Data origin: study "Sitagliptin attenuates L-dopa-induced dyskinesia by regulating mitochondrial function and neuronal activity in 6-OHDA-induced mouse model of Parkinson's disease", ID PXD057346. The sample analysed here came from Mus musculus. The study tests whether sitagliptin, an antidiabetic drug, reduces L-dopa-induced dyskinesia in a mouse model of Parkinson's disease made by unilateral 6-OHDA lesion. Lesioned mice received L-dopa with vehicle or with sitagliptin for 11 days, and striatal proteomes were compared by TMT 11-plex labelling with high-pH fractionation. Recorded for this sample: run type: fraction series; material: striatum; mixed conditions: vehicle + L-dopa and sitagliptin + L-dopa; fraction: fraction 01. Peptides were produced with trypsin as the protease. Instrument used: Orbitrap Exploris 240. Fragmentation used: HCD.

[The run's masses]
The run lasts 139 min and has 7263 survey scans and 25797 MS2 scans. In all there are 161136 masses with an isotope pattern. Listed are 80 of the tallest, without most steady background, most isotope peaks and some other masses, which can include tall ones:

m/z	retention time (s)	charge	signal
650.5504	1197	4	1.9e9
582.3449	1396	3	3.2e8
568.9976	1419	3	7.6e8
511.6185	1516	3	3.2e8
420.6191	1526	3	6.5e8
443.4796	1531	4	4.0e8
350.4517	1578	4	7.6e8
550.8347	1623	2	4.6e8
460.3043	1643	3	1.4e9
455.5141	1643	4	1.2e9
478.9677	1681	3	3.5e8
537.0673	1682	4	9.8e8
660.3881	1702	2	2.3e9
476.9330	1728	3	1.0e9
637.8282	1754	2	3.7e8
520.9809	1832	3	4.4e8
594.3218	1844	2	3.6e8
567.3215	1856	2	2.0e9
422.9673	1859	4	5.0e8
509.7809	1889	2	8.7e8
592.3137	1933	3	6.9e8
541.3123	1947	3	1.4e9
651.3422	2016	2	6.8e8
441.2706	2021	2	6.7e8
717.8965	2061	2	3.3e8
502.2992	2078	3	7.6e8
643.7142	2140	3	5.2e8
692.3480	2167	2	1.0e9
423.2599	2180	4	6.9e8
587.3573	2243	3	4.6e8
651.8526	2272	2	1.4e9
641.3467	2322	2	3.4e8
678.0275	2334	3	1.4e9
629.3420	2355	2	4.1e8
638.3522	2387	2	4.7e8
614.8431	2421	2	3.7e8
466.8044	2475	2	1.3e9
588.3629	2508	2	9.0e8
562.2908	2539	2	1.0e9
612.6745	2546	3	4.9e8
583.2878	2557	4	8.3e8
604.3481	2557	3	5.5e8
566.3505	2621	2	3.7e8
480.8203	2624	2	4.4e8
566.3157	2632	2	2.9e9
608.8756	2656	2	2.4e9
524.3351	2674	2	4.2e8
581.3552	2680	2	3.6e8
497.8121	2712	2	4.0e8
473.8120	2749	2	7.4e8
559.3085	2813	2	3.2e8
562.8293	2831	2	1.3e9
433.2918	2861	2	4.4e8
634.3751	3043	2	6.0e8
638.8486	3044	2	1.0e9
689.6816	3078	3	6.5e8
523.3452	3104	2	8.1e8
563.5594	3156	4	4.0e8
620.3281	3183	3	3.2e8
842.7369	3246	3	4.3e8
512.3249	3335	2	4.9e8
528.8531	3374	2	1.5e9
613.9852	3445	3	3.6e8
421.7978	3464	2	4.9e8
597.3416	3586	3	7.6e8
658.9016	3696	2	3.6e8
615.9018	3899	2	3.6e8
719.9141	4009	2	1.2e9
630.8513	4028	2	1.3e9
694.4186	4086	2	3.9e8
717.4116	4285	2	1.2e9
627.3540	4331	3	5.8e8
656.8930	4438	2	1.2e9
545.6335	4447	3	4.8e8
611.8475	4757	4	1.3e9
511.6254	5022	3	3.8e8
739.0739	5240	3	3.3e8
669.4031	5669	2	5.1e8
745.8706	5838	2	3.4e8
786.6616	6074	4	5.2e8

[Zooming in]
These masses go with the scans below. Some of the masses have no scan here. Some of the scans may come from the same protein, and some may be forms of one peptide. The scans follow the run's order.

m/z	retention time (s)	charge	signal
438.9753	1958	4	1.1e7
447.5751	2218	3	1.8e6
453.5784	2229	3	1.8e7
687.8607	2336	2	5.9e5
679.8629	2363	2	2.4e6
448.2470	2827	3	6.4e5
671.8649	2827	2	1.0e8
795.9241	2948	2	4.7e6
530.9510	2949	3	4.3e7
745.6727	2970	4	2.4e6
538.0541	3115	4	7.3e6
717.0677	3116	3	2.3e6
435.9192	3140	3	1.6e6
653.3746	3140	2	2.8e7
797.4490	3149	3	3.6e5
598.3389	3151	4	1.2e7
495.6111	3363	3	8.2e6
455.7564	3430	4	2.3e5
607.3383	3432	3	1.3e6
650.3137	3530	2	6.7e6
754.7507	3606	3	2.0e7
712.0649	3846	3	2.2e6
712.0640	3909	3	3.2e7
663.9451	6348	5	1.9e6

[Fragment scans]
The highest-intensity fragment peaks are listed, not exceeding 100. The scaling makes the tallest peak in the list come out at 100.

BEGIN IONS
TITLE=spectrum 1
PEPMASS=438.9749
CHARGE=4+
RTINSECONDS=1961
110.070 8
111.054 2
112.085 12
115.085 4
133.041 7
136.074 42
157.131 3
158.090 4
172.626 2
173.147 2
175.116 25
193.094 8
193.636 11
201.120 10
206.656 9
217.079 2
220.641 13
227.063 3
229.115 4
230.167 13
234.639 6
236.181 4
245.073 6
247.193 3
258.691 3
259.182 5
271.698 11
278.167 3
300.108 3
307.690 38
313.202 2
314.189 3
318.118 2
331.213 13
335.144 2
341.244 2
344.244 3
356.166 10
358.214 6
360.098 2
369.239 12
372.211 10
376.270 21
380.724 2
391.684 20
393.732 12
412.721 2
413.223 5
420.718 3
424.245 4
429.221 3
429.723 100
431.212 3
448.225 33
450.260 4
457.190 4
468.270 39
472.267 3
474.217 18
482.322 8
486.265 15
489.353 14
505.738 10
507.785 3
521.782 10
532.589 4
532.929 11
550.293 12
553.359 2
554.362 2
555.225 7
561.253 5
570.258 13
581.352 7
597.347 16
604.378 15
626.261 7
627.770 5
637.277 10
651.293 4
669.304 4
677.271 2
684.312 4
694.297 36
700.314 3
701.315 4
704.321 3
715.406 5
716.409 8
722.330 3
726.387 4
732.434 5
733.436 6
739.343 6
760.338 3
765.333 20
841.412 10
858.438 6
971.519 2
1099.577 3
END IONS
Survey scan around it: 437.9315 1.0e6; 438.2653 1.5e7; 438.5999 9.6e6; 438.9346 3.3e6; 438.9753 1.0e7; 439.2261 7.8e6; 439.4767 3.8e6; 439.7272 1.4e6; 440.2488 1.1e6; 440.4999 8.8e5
Ranked matches:
1. (tmt)-RLDEDLAGYC(cam)RR, 99%
Protein: 2',3'-cyclic-nucleotide 3'-phosphodiesterase (Cnp, P16330)
Interpreted peaks: 112.085 immonium R-NH3, 133.041 immonium C(cam), 136.074 immonium Y, 158.090 y1-NH3, 175.116 y1, 193.636 b1(2+), 201.120 internal LD-CO, 217.079 internal DE-CO, 227.063 internal DE-H2O, 229.115 internal LD, 230.167 intact tag, 245.073 internal DE, 307.690 b3(2+), 313.202 y2-H2O, 314.189 y2-NH3, 331.213 y2, 356.166 y5(2+), 360.098 internal DED, 372.211 b4(2+), 391.684 y6(2+), 420.718 b5-H2O(2+), 429.723 b5(2+), 448.225 y7(2+), 474.217 y3-NH3, 482.322 b2-NH3, 486.265 b6(2+), 505.738 y8(2+), 521.782 b7(2+), 550.293 b8(2+), 561.253 y9-H2O(2+), 570.258 y9(2+), 597.347 b3-NH3, 627.770 y10(2+), 637.277 y4-NH3, 684.312 y11(2+), 694.297 y5-NH3, 726.387 b4-NH3, 765.333 y6-NH3, 841.412 b5-NH3, 858.438 b5, 971.519 b6, 1099.577 b8

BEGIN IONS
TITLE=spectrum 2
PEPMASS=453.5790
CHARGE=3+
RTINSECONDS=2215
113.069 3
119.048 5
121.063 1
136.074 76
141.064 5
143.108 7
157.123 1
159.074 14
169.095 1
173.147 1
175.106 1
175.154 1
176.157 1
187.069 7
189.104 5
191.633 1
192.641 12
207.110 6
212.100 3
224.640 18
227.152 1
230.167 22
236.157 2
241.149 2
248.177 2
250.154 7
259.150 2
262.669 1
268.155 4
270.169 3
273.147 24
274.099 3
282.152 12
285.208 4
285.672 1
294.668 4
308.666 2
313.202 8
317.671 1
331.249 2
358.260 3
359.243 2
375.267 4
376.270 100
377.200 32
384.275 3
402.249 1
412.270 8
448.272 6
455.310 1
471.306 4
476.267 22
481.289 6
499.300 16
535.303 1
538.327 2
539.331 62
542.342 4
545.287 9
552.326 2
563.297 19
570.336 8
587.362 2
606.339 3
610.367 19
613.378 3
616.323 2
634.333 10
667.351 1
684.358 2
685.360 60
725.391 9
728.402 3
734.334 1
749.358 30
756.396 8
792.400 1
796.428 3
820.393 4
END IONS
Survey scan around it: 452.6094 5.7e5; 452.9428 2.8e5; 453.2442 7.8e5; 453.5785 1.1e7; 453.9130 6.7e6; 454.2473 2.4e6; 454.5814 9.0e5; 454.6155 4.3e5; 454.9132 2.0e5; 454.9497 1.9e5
Ranked matches:
1. (tmt)-M(ox)VSADAYK(tmt), 99%
Protein: 2',3'-cyclic-nucleotide 3'-phosphodiesterase (Cnp, P16330)
Interpreted peaks: 136.074 immonium Y, 141.064 internal SA-H2O, 159.074 internal SA, 187.069 internal AD, 230.167 intact tag, 270.169 y2(2+), 274.099 internal SAD, 358.260 y1-H2O, 359.243 y1-NH3, 376.270 y1, 377.200 b1, 412.270 b2-CH4SO, 448.272 a2, 476.267 b2, 499.300 b3-CH4SO, 535.303 a3, 539.331 y2, 545.287 b3-H2O, 563.297 b3, 570.336 b4-CH4SO, 606.339 a4, 610.367 y3, 616.323 b4-H2O, 634.333 b4, 685.360 b5-CH4SO, 725.391 y4, 749.358 b5, 756.396 b6-CH4SO, 792.400 a6, 796.428 y5, 820.393 b6

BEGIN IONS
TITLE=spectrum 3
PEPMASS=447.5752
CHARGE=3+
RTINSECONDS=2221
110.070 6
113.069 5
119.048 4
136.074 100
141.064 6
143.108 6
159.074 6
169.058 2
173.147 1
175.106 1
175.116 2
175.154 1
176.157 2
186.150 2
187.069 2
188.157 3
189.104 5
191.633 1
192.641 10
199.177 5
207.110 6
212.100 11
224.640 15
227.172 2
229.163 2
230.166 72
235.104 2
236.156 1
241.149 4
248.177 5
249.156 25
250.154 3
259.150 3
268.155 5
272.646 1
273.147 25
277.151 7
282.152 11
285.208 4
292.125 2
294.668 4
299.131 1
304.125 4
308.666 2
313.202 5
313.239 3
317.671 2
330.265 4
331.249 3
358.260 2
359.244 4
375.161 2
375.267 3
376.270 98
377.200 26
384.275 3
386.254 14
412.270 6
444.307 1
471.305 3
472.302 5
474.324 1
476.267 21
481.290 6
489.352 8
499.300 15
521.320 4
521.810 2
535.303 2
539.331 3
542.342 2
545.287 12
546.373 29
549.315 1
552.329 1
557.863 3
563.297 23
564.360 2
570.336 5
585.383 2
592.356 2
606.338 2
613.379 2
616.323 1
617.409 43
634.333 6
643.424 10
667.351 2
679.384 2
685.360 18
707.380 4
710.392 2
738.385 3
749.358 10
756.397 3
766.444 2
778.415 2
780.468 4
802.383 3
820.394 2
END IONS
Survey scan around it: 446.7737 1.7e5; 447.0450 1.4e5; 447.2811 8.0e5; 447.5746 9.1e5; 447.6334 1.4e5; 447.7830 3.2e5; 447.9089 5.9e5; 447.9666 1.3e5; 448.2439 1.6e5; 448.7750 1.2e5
Ranked matches: no confident match

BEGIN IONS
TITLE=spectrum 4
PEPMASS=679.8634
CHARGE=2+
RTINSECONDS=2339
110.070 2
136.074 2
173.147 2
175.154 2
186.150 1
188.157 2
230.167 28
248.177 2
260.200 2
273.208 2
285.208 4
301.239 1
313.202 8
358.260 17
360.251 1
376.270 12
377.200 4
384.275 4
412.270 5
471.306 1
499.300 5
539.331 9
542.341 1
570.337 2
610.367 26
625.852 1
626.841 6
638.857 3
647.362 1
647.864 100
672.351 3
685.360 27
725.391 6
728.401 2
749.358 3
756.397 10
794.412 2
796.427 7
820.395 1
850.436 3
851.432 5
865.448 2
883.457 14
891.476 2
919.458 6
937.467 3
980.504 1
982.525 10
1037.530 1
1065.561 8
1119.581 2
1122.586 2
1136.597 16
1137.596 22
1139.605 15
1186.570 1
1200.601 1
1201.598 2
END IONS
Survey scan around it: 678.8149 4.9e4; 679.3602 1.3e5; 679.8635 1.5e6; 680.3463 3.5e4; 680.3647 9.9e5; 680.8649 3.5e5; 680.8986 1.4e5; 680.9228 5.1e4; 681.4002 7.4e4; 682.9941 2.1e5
The same neutral mass as scan 2, at another charge, but 2 min later. Recurring here: that scan's b1, b5, b6, y1, y2, y3, y4 and y5.
Ranked matches:
1. (tmt)-M(ox)VSADAYK(tmt), 99%
Protein: 2',3'-cyclic-nucleotide 3'-phosphodiesterase (Cnp, P16330)
Interpreted peaks: 136.074 immonium Y, 230.167 intact tag, 358.260 y1-H2O, 376.270 y1, 377.200 b1, 412.270 b2-CH4SO, 499.300 b3-CH4SO, 539.331 y2, 570.337 b4-CH4SO, 610.367 y3, 647.864 precursor-CH4SO(2+), 685.360 b5-CH4SO, 725.391 y4, 749.358 b5, 756.397 b6-CH4SO, 796.427 y5, 820.395 b6, 865.448 y6-H2O, 883.457 y6, 919.458 b7-CH4SO, 982.525 y7

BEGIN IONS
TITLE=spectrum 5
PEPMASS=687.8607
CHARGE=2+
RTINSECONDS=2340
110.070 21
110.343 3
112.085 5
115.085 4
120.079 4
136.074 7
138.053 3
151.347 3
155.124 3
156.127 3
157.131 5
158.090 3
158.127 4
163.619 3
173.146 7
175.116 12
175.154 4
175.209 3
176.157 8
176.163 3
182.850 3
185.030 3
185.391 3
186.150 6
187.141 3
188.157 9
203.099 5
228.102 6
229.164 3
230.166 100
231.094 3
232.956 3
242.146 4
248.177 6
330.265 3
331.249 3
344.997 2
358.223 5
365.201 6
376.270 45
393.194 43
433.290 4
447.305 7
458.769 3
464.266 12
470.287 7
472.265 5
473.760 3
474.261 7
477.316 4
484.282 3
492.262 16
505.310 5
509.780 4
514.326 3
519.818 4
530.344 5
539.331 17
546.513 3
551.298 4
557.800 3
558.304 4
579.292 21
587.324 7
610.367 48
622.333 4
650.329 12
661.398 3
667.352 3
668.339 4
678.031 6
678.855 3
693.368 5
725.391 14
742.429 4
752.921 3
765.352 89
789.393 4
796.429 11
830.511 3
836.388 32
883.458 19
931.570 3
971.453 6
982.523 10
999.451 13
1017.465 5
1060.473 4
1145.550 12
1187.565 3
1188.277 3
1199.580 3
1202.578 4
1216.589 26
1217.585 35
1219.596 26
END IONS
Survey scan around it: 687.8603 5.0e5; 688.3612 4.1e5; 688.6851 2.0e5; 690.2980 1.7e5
Compared with scan 2, the neutral mass is about 15.99 Da heavier. Shared peaks include scan 2's y1, y2, y3, y4 and y5. Shifted by that mass: scan 2's b1 to 393.194, b2 to 492.262, b3 to 579.292, b4 to 650.329, b5 to 765.352.
Ranked matches:
1. (tmt)-M(diox)VSADAYK(tmt), 90%
Protein: 2',3'-cyclic-nucleotide 3'-phosphodiesterase (Cnp, P16330)
Interpreted peaks: 136.074 immonium Y, 230.166 intact tag, 365.201 a1, 376.270 y1, 393.194 b1, 464.266 a2, 492.262 b2, 539.331 y2, 551.298 a3, 579.292 b3, 610.367 y3, 622.333 a4, 650.329 b4, 678.855 precursor-H2O(2+), 725.391 y4, 765.352 b5, 796.429 y5, 836.388 b6, 883.458 y6, 971.453 a7, 982.523 y7, 999.451 b7

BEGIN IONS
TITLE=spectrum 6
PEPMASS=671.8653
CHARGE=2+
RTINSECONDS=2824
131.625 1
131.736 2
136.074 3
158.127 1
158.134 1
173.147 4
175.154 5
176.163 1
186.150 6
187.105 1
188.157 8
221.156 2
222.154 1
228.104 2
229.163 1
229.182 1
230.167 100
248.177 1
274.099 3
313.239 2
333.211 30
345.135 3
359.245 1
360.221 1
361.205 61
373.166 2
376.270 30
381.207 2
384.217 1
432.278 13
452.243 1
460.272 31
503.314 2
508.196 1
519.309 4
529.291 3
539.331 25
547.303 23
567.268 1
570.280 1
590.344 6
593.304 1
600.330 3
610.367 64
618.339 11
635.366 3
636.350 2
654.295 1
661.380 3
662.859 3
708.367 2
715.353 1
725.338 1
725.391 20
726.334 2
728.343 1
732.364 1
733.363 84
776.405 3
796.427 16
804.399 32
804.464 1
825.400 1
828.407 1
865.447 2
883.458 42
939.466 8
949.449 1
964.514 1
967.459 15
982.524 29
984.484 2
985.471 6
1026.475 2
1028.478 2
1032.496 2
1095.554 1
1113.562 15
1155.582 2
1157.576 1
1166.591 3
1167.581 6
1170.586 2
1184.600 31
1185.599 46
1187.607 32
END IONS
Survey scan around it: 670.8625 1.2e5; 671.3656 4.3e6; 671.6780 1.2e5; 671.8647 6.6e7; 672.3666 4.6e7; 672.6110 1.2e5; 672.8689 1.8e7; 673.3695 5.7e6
Compared with scan 4, this peptide measures about 16.00 Da lighter. The peaks in common include that scan's y1, y2, y3, y4, y5, y6 and y7. Moved by the same mass: scan 4's b1 to 361.205, b5 to 733.363, b6 to 804.399.
Ranked matches:
1. (tmt)-MVSADAYK(tmt), 99%
Protein: 2',3'-cyclic-nucleotide 3'-phosphodiesterase (Cnp, P16330)
Interpreted peaks: 136.074 immonium Y, 187.105 internal VS, 230.167 intact tag, 274.099 internal SAD, 333.211 a1, 345.135 internal SADA, 359.245 y1-NH3, 361.205 b1, 373.166 internal VSAD, 376.270 y1, 432.278 a2, 460.272 b2, 519.309 a3, 529.291 b3-H2O, 539.331 y2, 547.303 b3, 590.344 a4, 600.330 b4-H2O, 610.367 y3, 618.339 b4, 662.859 precursor-H2O(2+), 708.367 y4-NH3, 715.353 b5-H2O, 725.391 y4, 733.363 b5, 776.405 a6, 796.427 y5, 804.399 b6, 865.447 y6-H2O, 883.458 y6, 939.466 a7, 949.449 b7-H2O, 964.514 y7-H2O, 967.459 b7, 982.524 y7

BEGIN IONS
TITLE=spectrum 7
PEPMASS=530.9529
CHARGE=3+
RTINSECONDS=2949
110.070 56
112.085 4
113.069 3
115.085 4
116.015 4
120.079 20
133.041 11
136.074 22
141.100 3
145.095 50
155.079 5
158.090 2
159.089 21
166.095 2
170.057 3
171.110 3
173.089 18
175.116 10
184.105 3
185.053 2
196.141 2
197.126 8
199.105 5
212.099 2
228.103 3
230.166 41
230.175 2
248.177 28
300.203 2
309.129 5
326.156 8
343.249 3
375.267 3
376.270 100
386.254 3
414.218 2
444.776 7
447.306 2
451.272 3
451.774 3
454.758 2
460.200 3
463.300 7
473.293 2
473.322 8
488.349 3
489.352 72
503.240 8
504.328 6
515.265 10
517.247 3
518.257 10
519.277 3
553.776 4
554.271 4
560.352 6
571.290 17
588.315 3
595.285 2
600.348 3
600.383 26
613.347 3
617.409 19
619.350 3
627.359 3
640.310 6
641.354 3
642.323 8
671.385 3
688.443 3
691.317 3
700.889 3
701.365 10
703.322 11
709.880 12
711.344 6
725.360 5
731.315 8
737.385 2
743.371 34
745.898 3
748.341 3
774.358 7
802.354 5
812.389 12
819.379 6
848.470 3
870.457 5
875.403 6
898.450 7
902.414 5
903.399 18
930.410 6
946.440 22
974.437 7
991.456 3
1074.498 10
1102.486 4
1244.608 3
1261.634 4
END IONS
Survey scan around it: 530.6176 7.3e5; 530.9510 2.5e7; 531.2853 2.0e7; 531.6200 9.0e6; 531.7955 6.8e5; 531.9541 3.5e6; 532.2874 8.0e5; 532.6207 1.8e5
Ranked matches:
1. TAWRLDC(cam)AQLK(tmt), 99%
Protein: 2',3'-cyclic-nucleotide 3'-phosphodiesterase (Cnp, P16330)
Interpreted peaks: 112.085 immonium R-NH3, 133.041 immonium C(cam), 145.095 a2, 155.079 b2-H2O, 159.089 immonium W, 173.089 b2, 230.166 intact tag, 376.270 y1, 414.218 internal AWR, 489.352 y2, 515.265 b4, 571.290 internal WRLD, 600.383 y3-NH3, 617.409 y3, 688.443 y4, 701.365 y9-NH3(2+), 709.880 y9(2+), 725.360 b6-H2O, 743.371 b6, 848.470 y5, 875.403 a7, 903.399 b7, 946.440 a8, 974.437 b8, 1074.498 a9, 1102.486 b9

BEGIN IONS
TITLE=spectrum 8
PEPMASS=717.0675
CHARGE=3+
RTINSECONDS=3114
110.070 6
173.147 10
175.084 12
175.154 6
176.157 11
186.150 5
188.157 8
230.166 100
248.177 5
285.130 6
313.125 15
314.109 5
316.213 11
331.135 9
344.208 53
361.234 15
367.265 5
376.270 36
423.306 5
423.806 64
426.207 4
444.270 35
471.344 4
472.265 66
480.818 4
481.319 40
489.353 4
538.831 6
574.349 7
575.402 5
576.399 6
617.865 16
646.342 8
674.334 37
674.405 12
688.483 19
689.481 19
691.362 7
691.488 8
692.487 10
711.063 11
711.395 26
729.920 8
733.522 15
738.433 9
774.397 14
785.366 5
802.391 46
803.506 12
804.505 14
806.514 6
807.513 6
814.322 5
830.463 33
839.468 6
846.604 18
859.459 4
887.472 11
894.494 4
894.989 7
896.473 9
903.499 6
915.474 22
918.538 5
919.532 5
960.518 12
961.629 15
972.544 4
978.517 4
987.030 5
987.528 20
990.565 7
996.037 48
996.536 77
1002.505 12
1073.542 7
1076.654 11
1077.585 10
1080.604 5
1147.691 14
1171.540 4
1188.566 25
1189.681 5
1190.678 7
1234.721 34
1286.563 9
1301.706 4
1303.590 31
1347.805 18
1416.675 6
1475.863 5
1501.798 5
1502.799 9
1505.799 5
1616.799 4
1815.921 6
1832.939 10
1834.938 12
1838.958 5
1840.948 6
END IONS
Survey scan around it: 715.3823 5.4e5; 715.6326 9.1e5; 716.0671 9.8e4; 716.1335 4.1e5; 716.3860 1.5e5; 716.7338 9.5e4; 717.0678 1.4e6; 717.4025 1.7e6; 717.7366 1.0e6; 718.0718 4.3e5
Ranked matches:
1. (tmt)-NQW(ox)QLSADDLK(tmt)K(tmt), 90%
Protein: 2',3'-cyclic-nucleotide 3'-phosphodiesterase (Cnp, P16330)
Interpreted peaks: 230.166 intact tag, 316.213 a1, 331.135 internal QW(ox), 344.208 b1, 367.265 y2(2+), 376.270 y1, 423.806 y3(2+), 444.270 a2, 471.344 internal LK(tmt), 472.265 b2, 481.319 y4(2+), 538.831 y5(2+), 574.349 y6(2+), 617.865 y7(2+), 646.342 a3, 674.334 b3, 674.405 y8(2+), 711.063 precursor-H2O(3+), 711.395 precursor-NH3(3+), 729.920 y9-NH3(2+), 733.522 y2, 738.433 y9(2+), 774.397 a4, 785.366 b4-NH3, 802.391 b4, 830.463 y10-H2O(2+), 839.468 y10(2+), 846.604 y3, 887.472 b11(2+), 894.494 y11-H2O(2+), 894.989 y11-NH3(2+), 903.499 y11(2+), 915.474 b5, 961.629 y4, 1002.505 b6, 1073.542 b7, 1076.654 y5, 1147.691 y6, 1171.540 b8-NH3, 1188.566 b8, 1234.721 y7, 1286.563 b9-NH3, 1303.590 b9, 1347.805 y8, 1416.675 b10, 1475.863 y9

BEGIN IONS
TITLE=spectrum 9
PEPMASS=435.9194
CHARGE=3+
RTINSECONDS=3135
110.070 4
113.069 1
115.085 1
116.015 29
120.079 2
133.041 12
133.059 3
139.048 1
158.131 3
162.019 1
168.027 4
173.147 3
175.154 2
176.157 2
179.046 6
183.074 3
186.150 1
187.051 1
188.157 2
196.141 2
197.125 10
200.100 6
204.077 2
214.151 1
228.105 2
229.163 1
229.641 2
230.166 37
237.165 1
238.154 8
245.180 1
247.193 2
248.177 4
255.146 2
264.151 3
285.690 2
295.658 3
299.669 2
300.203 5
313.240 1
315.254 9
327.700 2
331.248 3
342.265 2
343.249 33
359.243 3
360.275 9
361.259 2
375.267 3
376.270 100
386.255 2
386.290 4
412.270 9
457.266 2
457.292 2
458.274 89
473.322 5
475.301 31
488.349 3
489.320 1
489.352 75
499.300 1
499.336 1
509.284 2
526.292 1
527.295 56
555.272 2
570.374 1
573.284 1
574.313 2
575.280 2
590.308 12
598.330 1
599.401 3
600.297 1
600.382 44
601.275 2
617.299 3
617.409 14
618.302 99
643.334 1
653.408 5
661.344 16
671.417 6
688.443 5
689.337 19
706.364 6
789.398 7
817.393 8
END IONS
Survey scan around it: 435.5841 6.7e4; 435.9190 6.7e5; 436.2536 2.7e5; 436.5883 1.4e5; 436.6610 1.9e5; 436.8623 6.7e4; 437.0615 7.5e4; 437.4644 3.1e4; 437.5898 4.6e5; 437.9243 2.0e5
Against scan 7, this peptide measures about 285.10 Da lighter. The peaks in common include scan 7's y1, y2, y3 and y4. Moved by the same mass: scan 7's b6 to 458.274 (b2 here), b7 to 618.302 (b3 here), b8 to 689.337 (b4 here), b9 to 817.393 (b5 here).
Ranked matches:
1. (tmt)-LDC(cam)AQLK(tmt), 99%
Protein: 2',3'-cyclic-nucleotide 3'-phosphodiesterase (Cnp, P16330)
Interpreted peaks: 133.041 immonium C(cam), 200.100 internal AQ, 230.166 intact tag, 245.180 y2(2+), 315.254 a1, 343.249 b1, 359.243 y1-NH3, 376.270 y1, 458.274 b2, 489.352 y2, 590.308 a3, 599.401 y3-H2O, 600.297 b3-H2O, 600.382 y3-NH3, 617.409 y3, 618.302 b3, 661.344 a4, 671.417 y4-NH3, 688.443 y4, 689.337 b4, 789.398 a5, 817.393 b5

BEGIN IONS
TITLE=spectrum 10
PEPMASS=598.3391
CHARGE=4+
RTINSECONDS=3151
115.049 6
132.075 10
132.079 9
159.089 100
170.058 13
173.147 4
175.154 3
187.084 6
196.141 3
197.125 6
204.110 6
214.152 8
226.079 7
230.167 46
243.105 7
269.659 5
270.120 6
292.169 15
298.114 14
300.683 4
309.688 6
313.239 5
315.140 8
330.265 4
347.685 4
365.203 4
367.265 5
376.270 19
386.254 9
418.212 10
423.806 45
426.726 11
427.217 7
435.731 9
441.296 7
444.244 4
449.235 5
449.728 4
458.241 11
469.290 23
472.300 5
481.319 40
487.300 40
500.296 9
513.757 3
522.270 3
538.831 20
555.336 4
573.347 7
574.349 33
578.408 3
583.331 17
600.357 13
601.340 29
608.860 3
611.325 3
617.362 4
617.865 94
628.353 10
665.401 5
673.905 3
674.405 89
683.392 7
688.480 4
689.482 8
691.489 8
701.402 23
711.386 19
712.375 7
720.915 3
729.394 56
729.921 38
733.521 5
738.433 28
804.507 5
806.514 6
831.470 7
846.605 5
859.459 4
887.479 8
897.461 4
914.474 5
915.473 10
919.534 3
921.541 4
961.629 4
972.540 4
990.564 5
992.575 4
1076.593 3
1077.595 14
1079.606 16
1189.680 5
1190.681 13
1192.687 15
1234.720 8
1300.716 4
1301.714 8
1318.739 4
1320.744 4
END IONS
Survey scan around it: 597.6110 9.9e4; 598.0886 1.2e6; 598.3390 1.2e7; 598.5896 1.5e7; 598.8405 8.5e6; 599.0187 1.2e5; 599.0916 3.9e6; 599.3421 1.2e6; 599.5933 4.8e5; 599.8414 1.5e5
Relative to scan 8, this peptide measures about 241.15 Da heavier. Shared peaks include scan 8's y4, y4(2+), y5(2+), y6(2+), y7, y7(2+), y8(2+) and y9(2+). Moved by the same mass: that scan's b3 to 915.473 (b5 here).
Ranked matches:
1. EK(tmt)NQWQLSADDLK(tmt)K(tmt), 99%
Protein: 2',3'-cyclic-nucleotide 3'-phosphodiesterase (Cnp, P16330)
Interpreted peaks: 159.089 immonium W, 230.167 intact tag, 243.105 internal NQ, 292.169 b3-H2O(2+), 315.140 internal QW, 365.203 b4(2+), 367.265 y2(2+), 376.270 y1, 423.806 y3(2+), 449.235 b5-H2O(2+), 449.728 b5-NH3(2+), 458.241 b5(2+), 469.290 b2-H2O, 472.300 internal K(tmt)N, 481.319 y4(2+), 487.300 b2, 513.757 b6-NH3(2+), 522.270 b6(2+), 538.831 y5(2+), 573.347 a3, 574.349 y6(2+), 583.331 b3-H2O, 600.357 internal K(tmt)NQ, 601.340 b3, 608.860 y7-H2O(2+), 617.865 y7(2+), 665.401 y8-H2O(2+), 674.405 y8(2+), 701.402 a4, 711.386 b4-H2O, 712.375 b4-NH3, 729.394 b4, 729.921 y9-NH3(2+), 733.521 y2, 738.433 y9(2+), 831.470 y10(2+), 846.605 y3, 887.479 a5, 897.461 b5-H2O, 915.473 b5, 961.629 y4, 1234.720 y7

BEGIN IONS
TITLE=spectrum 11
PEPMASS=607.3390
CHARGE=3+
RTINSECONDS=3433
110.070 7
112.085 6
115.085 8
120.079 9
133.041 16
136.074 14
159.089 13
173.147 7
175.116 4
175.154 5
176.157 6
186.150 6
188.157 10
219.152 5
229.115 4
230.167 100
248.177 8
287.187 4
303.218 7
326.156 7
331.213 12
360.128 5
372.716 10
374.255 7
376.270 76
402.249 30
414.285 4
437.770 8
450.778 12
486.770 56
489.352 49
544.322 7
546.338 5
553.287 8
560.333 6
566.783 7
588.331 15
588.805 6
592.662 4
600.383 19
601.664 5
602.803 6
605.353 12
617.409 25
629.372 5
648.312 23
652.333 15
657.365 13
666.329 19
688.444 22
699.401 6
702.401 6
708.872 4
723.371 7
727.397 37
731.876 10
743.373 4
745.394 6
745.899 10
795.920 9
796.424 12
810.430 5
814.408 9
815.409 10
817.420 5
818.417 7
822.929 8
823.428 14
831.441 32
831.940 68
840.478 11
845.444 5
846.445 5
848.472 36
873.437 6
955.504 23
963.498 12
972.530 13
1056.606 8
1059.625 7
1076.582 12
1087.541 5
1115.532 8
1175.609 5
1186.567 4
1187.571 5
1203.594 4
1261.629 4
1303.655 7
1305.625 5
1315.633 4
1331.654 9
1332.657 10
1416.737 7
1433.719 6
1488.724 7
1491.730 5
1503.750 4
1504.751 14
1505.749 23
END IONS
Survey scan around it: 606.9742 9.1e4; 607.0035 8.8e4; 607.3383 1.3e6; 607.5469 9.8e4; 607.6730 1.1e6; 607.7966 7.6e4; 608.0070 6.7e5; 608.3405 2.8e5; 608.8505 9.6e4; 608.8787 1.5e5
Compared with scan 7, the neutral mass is about 229.16 Da heavier. Shared peaks include that scan's y1, y2, y3, y4 and y5. Moved by the same mass: scan 7's b2 to 402.249, b6 to 972.530, b8 to 1203.594, b9 to 1331.654.
Ranked matches:
1. (tmt)-TAWRLDC(cam)AQLK(tmt), 99%
Protein: 2',3'-cyclic-nucleotide 3'-phosphodiesterase (Cnp, P16330)
Interpreted peaks: 112.085 immonium R-NH3, 133.041 immonium C(cam), 159.089 immonium W, 229.115 internal LD, 230.167 intact tag, 303.218 a1, 331.213 b1, 360.128 internal C(cam)AQ, 372.716 b4(2+), 374.255 a2, 376.270 y1, 402.249 b2, 486.770 b6(2+), 489.352 y2, 560.333 a3, 566.783 b7(2+), 588.331 b3, 600.383 y3-NH3, 601.664 precursor-NH3(3+), 617.409 y3, 666.329 b9(2+), 688.444 y4, 727.397 b4-NH3, 745.394 y10(2+), 745.899 y10(2+) M+1, 831.441 y5-NH3, 840.478 b5-NH3, 848.472 y5, 955.504 b6-NH3, 963.498 y6, 972.530 b6, 1076.582 y7, 1115.532 b7-NH3, 1175.609 a8, 1186.567 b8-NH3, 1187.571 b8-NH3 M+1, 1203.594 b8, 1303.655 a9, 1331.654 b9, 1332.657 b9 M+1

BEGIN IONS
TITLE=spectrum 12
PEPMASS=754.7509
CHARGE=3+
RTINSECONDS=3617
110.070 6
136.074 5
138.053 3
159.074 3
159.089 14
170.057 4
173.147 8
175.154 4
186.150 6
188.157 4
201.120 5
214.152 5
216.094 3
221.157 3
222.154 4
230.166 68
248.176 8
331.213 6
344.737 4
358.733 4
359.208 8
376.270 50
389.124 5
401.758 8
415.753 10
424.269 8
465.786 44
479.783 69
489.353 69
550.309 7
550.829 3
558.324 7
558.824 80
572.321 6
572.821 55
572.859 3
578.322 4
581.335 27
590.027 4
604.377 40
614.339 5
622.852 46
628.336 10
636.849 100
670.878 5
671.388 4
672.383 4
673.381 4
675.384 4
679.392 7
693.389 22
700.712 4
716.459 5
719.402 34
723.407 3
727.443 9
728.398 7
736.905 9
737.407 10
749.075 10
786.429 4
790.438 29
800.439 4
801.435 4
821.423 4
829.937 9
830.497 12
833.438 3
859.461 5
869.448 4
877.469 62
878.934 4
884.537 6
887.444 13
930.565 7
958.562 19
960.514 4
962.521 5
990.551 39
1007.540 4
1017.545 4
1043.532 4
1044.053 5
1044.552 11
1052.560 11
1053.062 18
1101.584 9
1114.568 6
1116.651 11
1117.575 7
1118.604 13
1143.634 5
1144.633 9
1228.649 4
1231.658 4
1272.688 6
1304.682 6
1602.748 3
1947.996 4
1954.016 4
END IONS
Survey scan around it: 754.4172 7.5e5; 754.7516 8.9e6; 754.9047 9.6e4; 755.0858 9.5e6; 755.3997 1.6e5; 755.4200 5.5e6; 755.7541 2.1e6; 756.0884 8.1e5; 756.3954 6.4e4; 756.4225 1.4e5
Ranked matches:
1. (tmt)-EK(tmt)NQWQLSADDLK(tmt), 99%
Protein: 2',3'-cyclic-nucleotide 3'-phosphodiesterase (Cnp, P16330)
Interpreted peaks: 159.074 internal SA, 159.089 immonium W, 201.120 internal LS, 230.166 intact tag, 331.213 a1, 358.733 b2(2+), 359.208 b1, 376.270 y1, 389.124 internal SADD, 415.753 b3(2+), 479.783 b4(2+), 489.353 y2, 572.821 b5(2+), 604.377 y3, 628.336 b6-NH3(2+), 636.849 b6(2+), 693.389 b7(2+), 716.459 b2, 719.402 y4, 728.398 b8-NH3(2+), 736.905 b8(2+), 737.407 b8(2+) M+1, 749.075 precursor-NH3(3+), 786.429 internal K(tmt)NQW, 790.438 y5, 821.423 b10-NH3(2+), 829.937 b10(2+), 830.497 b3, 859.461 y6-H2O, 877.469 y6, 878.934 b11-NH3(2+), 887.444 b11(2+), 930.565 a4, 958.562 b4, 990.551 y7, 1101.584 y8-NH3, 1118.604 y8, 1144.633 b5, 1272.688 b6, 1304.682 y9

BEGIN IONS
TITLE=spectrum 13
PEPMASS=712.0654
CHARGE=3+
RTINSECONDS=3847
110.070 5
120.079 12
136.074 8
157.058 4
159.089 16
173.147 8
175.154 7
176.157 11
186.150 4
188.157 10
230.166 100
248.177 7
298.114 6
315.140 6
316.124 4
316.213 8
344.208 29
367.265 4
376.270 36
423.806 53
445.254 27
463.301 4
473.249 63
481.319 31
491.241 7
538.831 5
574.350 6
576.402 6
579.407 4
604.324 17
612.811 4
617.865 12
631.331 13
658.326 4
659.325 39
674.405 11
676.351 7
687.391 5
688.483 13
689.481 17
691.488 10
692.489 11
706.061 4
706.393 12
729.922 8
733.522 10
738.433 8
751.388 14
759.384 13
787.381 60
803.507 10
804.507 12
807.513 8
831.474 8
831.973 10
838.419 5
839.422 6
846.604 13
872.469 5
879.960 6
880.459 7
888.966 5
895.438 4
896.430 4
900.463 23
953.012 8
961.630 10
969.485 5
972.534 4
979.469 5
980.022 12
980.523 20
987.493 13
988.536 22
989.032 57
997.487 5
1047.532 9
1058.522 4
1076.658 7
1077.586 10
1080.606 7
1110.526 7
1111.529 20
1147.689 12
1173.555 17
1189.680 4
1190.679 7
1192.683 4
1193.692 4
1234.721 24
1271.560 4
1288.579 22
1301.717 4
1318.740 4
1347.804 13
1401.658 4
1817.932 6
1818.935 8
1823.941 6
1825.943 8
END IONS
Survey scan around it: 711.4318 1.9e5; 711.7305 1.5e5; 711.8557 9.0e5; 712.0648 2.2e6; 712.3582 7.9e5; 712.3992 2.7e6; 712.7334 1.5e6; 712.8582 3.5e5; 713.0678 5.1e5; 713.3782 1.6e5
Relative to scan 8, the neutral mass is about 15.01 Da lighter. The peaks in common include scan 8's y5(2+), y6, y6(2+), y7, y7(2+), y8, y8(2+) and y9(2+). Moved by the same mass: that scan's b3 to 659.325, b4 to 787.381, b5 to 900.463, b6 to 987.493, b7 to 1058.522.
Ranked matches:
1. (tmt)-NQ(deam)WQLSADDLK(tmt)K(tmt), 95%
Protein: 2',3'-cyclic-nucleotide 3'-phosphodiesterase (Cnp, P16330)
Interpreted peaks: 159.089 immonium W, 230.166 intact tag, 315.140 internal WQ, 316.124 internal Q(deam)W, 316.213 a1, 344.208 b1, 367.265 y2(2+), 376.270 y1, 423.806 y3(2+), 445.254 a2, 473.249 b2, 481.319 y4(2+), 538.831 y5(2+), 574.350 y6(2+), 617.865 y7(2+), 631.331 a3, 659.325 b3, 674.405 y8(2+), 706.061 precursor-H2O(3+), 706.393 precursor-NH3(3+), 729.922 y9-NH3(2+), 733.522 y2, 738.433 y9(2+), 759.384 a4, 787.381 b4, 831.474 y10(2+), 831.973 y10(2+) M+1, 846.604 y3, 872.469 a5, 879.960 b11(2+), 880.459 b11(2+) M+1, 900.463 b5, 961.630 y4, 969.485 b6-H2O, 987.493 b6, 1058.522 b7, 1076.658 y5, 1147.689 y6, 1173.555 b8, 1234.721 y7, 1271.560 b9-NH3, 1288.579 b9, 1347.804 y8, 1401.658 b10

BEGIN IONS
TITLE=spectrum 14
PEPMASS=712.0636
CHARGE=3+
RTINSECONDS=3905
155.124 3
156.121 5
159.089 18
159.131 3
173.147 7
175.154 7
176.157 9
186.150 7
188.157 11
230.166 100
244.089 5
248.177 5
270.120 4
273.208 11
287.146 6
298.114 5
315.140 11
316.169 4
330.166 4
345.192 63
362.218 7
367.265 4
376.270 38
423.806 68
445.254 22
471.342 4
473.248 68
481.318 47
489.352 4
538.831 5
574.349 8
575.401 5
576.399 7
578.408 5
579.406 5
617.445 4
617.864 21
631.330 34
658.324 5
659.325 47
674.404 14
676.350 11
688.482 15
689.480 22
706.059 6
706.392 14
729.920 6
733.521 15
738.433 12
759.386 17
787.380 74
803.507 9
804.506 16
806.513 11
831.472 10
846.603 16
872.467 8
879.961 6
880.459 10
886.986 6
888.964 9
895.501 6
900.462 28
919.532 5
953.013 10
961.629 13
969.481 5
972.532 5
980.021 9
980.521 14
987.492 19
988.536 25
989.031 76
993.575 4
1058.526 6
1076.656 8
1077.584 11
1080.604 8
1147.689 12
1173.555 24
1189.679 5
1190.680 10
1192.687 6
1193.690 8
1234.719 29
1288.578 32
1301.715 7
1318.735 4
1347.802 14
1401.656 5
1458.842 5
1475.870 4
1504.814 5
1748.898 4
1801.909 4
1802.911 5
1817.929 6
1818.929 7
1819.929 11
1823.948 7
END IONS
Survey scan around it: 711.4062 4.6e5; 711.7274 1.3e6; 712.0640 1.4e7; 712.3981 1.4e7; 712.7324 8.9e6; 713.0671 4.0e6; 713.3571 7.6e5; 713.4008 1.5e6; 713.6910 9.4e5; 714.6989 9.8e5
Same precursor as scan 13. A modification may sit on another residue here, which would move the fragments between the two sites. The peaks in common include that scan's y6, y6(2+), y7, y7(2+), y8, y8(2+), y9(2+) and y10(2+).
Ranked matches:
1. (tmt)-N(deam)QWQLSADDLK(tmt)K(tmt), 99%
Protein: 2',3'-cyclic-nucleotide 3'-phosphodiesterase (Cnp, P16330)
Interpreted peaks: 159.089 immonium W, 230.166 intact tag, 287.146 internal QW-CO, 315.140 internal QW, 345.192 b1, 367.265 y2(2+), 376.270 y1, 423.806 y3(2+), 445.254 a2, 471.342 internal LK(tmt), 473.248 b2, 481.318 y4(2+), 538.831 y5(2+), 574.349 y6(2+), 617.864 y7(2+), 631.330 a3, 659.325 b3, 674.404 y8(2+), 706.059 precursor-H2O(3+), 706.392 precursor-NH3(3+), 729.920 y9-NH3(2+), 733.521 y2, 738.433 y9(2+), 759.386 a4, 787.380 b4, 831.472 y10(2+), 846.603 y3, 872.467 a5, 879.961 b11(2+), 880.459 b11(2+) M+1, 886.986 y11-NH3(2+), 895.501 y11(2+), 900.462 b5, 961.629 y4, 969.481 b6-H2O, 987.492 b6, 1058.526 b7, 1076.656 y5, 1147.689 y6, 1173.555 b8, 1234.719 y7, 1288.578 b9, 1347.802 y8, 1401.656 b10, 1458.842 y9-NH3, 1475.870 y9

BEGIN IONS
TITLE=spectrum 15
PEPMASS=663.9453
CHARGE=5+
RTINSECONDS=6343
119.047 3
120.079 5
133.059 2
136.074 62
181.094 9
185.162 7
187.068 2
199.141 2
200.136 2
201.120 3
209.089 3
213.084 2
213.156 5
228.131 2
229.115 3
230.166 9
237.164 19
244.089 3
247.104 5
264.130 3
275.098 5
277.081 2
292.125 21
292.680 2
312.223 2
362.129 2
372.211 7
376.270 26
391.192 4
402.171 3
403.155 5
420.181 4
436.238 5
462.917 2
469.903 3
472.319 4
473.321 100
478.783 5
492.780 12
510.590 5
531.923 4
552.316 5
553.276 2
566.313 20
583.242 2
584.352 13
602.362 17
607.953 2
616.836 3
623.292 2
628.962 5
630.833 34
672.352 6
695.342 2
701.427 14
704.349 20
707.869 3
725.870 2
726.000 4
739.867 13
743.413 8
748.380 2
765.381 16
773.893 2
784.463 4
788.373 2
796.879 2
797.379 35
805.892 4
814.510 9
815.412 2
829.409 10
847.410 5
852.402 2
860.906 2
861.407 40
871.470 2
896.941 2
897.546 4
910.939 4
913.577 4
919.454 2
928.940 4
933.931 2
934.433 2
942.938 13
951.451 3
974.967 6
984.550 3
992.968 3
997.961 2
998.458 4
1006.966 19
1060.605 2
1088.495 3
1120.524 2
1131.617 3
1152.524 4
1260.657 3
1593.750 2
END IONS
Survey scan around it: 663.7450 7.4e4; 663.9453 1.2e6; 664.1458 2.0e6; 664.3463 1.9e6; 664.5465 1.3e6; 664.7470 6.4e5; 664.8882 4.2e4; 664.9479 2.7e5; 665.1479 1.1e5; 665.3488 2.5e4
Ranked matches:
1. (tmt)-ERLDQLFEM(ox)ADQYQYQVVLVEPK(tmt), 99%
Protein: 2',3'-cyclic-nucleotide 3'-phosphodiesterase (Cnp, P16330)
Interpreted peaks: 120.079 immonium F, 136.074 immonium Y, 185.162 internal VL-CO, 187.068 internal AD, 199.141 internal VV, 200.136 internal QV-CO, 201.120 internal LD-CO, 213.156 internal VL, 228.131 internal QV, 229.115 internal LD, 230.166 intact tag, 237.164 y2(2+), 244.089 internal DQ, 264.130 internal QY-CO, 277.081 internal EM(ox), 292.125 internal QY, 292.680 y3-H2O(2+), 312.223 internal VVL, 372.211 b4(2+), 376.270 y1, 391.192 internal YQV, 420.181 internal QYQ, 436.238 b5(2+), 473.321 y2, 492.780 b6(2+), 566.313 b7(2+), 583.242 internal QYQY, 584.352 y3-H2O, 602.362 y3, 630.833 b8(2+), 695.342 b9-H2O(2+), 701.427 y4, 704.349 b9(2+), 739.867 b10(2+), 743.413 b4, 788.373 b11-H2O(2+), 797.379 b11(2+), 814.510 y5, 852.402 b12-H2O(2+), 861.407 b12(2+), 871.470 b5, 913.577 y6, 933.931 b13-H2O(2+), 934.433 b13-NH3(2+), 942.938 b13(2+), 984.550 b6, 997.961 b14-H2O(2+), 998.458 b14-NH3(2+), 1006.966 b14(2+), 1088.495 b15(2+), 1131.617 b7, 1152.524 b16(2+), 1260.657 b8, 1593.750 b11

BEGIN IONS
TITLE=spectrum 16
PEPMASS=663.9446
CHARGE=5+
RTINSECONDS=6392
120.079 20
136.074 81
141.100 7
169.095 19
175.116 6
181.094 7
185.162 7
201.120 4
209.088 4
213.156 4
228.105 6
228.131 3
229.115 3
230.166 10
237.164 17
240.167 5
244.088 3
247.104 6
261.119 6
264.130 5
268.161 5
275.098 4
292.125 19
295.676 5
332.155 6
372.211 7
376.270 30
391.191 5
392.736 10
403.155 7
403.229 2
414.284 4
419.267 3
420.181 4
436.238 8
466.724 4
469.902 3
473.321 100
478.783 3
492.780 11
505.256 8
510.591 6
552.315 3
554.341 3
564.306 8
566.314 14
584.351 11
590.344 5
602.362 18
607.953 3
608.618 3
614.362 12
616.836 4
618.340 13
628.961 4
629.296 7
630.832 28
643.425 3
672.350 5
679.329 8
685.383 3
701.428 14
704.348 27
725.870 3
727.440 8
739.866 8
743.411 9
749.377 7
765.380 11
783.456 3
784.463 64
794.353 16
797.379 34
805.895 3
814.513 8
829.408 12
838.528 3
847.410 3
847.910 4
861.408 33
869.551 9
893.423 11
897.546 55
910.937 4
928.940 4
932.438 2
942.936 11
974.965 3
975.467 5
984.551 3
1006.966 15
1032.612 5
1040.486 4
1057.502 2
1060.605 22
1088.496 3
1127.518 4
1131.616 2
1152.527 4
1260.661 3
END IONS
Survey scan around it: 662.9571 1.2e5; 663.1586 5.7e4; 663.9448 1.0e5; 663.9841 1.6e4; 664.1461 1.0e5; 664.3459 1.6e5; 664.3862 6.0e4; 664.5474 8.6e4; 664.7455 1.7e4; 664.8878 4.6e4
Same precursor as scan 15. Recurring here: that scan's b15(2+), b16(2+), y1, y2, y2(2+), y3, y4 and y5.
Ranked matches:
1. (tmt)-ERLDQLFEM(ox)ADQYQYQVVLVEPK(tmt), 99%
Protein: 2',3'-cyclic-nucleotide 3'-phosphodiesterase (Cnp, P16330)
Interpreted peaks: 120.079 immonium F, 136.074 immonium Y, 185.162 internal VL-CO, 201.120 internal LD-CO, 213.156 internal VL, 228.131 internal QV, 229.115 internal LD, 230.166 intact tag, 237.164 y2(2+), 244.088 internal DQ, 264.130 internal QY-CO, 292.125 internal QY, 372.211 b4(2+), 376.270 y1, 391.191 internal YQV, 420.181 internal QYQ, 436.238 b5(2+), 473.321 y2, 492.780 b6(2+), 566.314 b7(2+), 584.351 y3-H2O, 602.362 y3, 630.832 b8(2+), 701.428 y4, 704.348 b9(2+), 739.866 b10(2+), 743.411 b4, 797.379 b11(2+), 814.513 y5, 861.408 b12(2+), 942.936 b13(2+), 984.551 b6, 1006.966 b14(2+), 1088.496 b15(2+), 1131.616 b7, 1152.527 b16(2+), 1260.661 b8

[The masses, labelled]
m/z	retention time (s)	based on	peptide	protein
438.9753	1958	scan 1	(tmt)-RLDEDLAGYC(cam)RR	Cnp
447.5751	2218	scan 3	unlabelled	-
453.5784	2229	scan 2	(tmt)-M(ox)VSADAYK(tmt)	Cnp
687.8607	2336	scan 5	(tmt)-M(diox)VSADAYK(tmt)	Cnp
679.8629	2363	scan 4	(tmt)-M(ox)VSADAYK(tmt)	Cnp
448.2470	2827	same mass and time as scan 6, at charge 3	(tmt)-MVSADAYK(tmt)	Cnp
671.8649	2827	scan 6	(tmt)-MVSADAYK(tmt)	Cnp
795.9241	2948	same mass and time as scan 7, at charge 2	TAWRLDC(cam)AQLK(tmt)	Cnp
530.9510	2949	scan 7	TAWRLDC(cam)AQLK(tmt)	Cnp
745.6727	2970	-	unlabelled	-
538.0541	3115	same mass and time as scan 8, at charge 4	(tmt)-NQW(ox)QLSADDLK(tmt)K(tmt)	Cnp
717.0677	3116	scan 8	(tmt)-NQW(ox)QLSADDLK(tmt)K(tmt)	Cnp
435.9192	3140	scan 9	(tmt)-LDC(cam)AQLK(tmt)	Cnp
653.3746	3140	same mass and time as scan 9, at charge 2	(tmt)-LDC(cam)AQLK(tmt)	Cnp
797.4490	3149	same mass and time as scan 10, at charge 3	EK(tmt)NQWQLSADDLK(tmt)K(tmt)	Cnp
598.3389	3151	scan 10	EK(tmt)NQWQLSADDLK(tmt)K(tmt)	Cnp
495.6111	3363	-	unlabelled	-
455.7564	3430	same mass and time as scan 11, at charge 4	(tmt)-TAWRLDC(cam)AQLK(tmt)	Cnp
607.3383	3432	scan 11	(tmt)-TAWRLDC(cam)AQLK(tmt)	Cnp
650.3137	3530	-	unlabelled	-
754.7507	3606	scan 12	(tmt)-EK(tmt)NQWQLSADDLK(tmt)	Cnp
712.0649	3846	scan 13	(tmt)-NQ(deam)WQLSADDLK(tmt)K(tmt)	Cnp
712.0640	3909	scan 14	(tmt)-N(deam)QWQLSADDLK(tmt)K(tmt)	Cnp
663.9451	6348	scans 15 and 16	(tmt)-ERLDQLFEM(ox)ADQYQYQVVLVEPK(tmt)	Cnp

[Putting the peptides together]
- Scans 1, 2, 4, 5, 6, 7, 8, 9, 10, 11, 12, 13, 14, 15 and 16: 8 peptides of 2',3'-cyclic-nucleotide 3'-phosphodiesterase (Cnp, P16330). These scans cover residues 80-87, 102-113 and 128-175 of its 420 residues.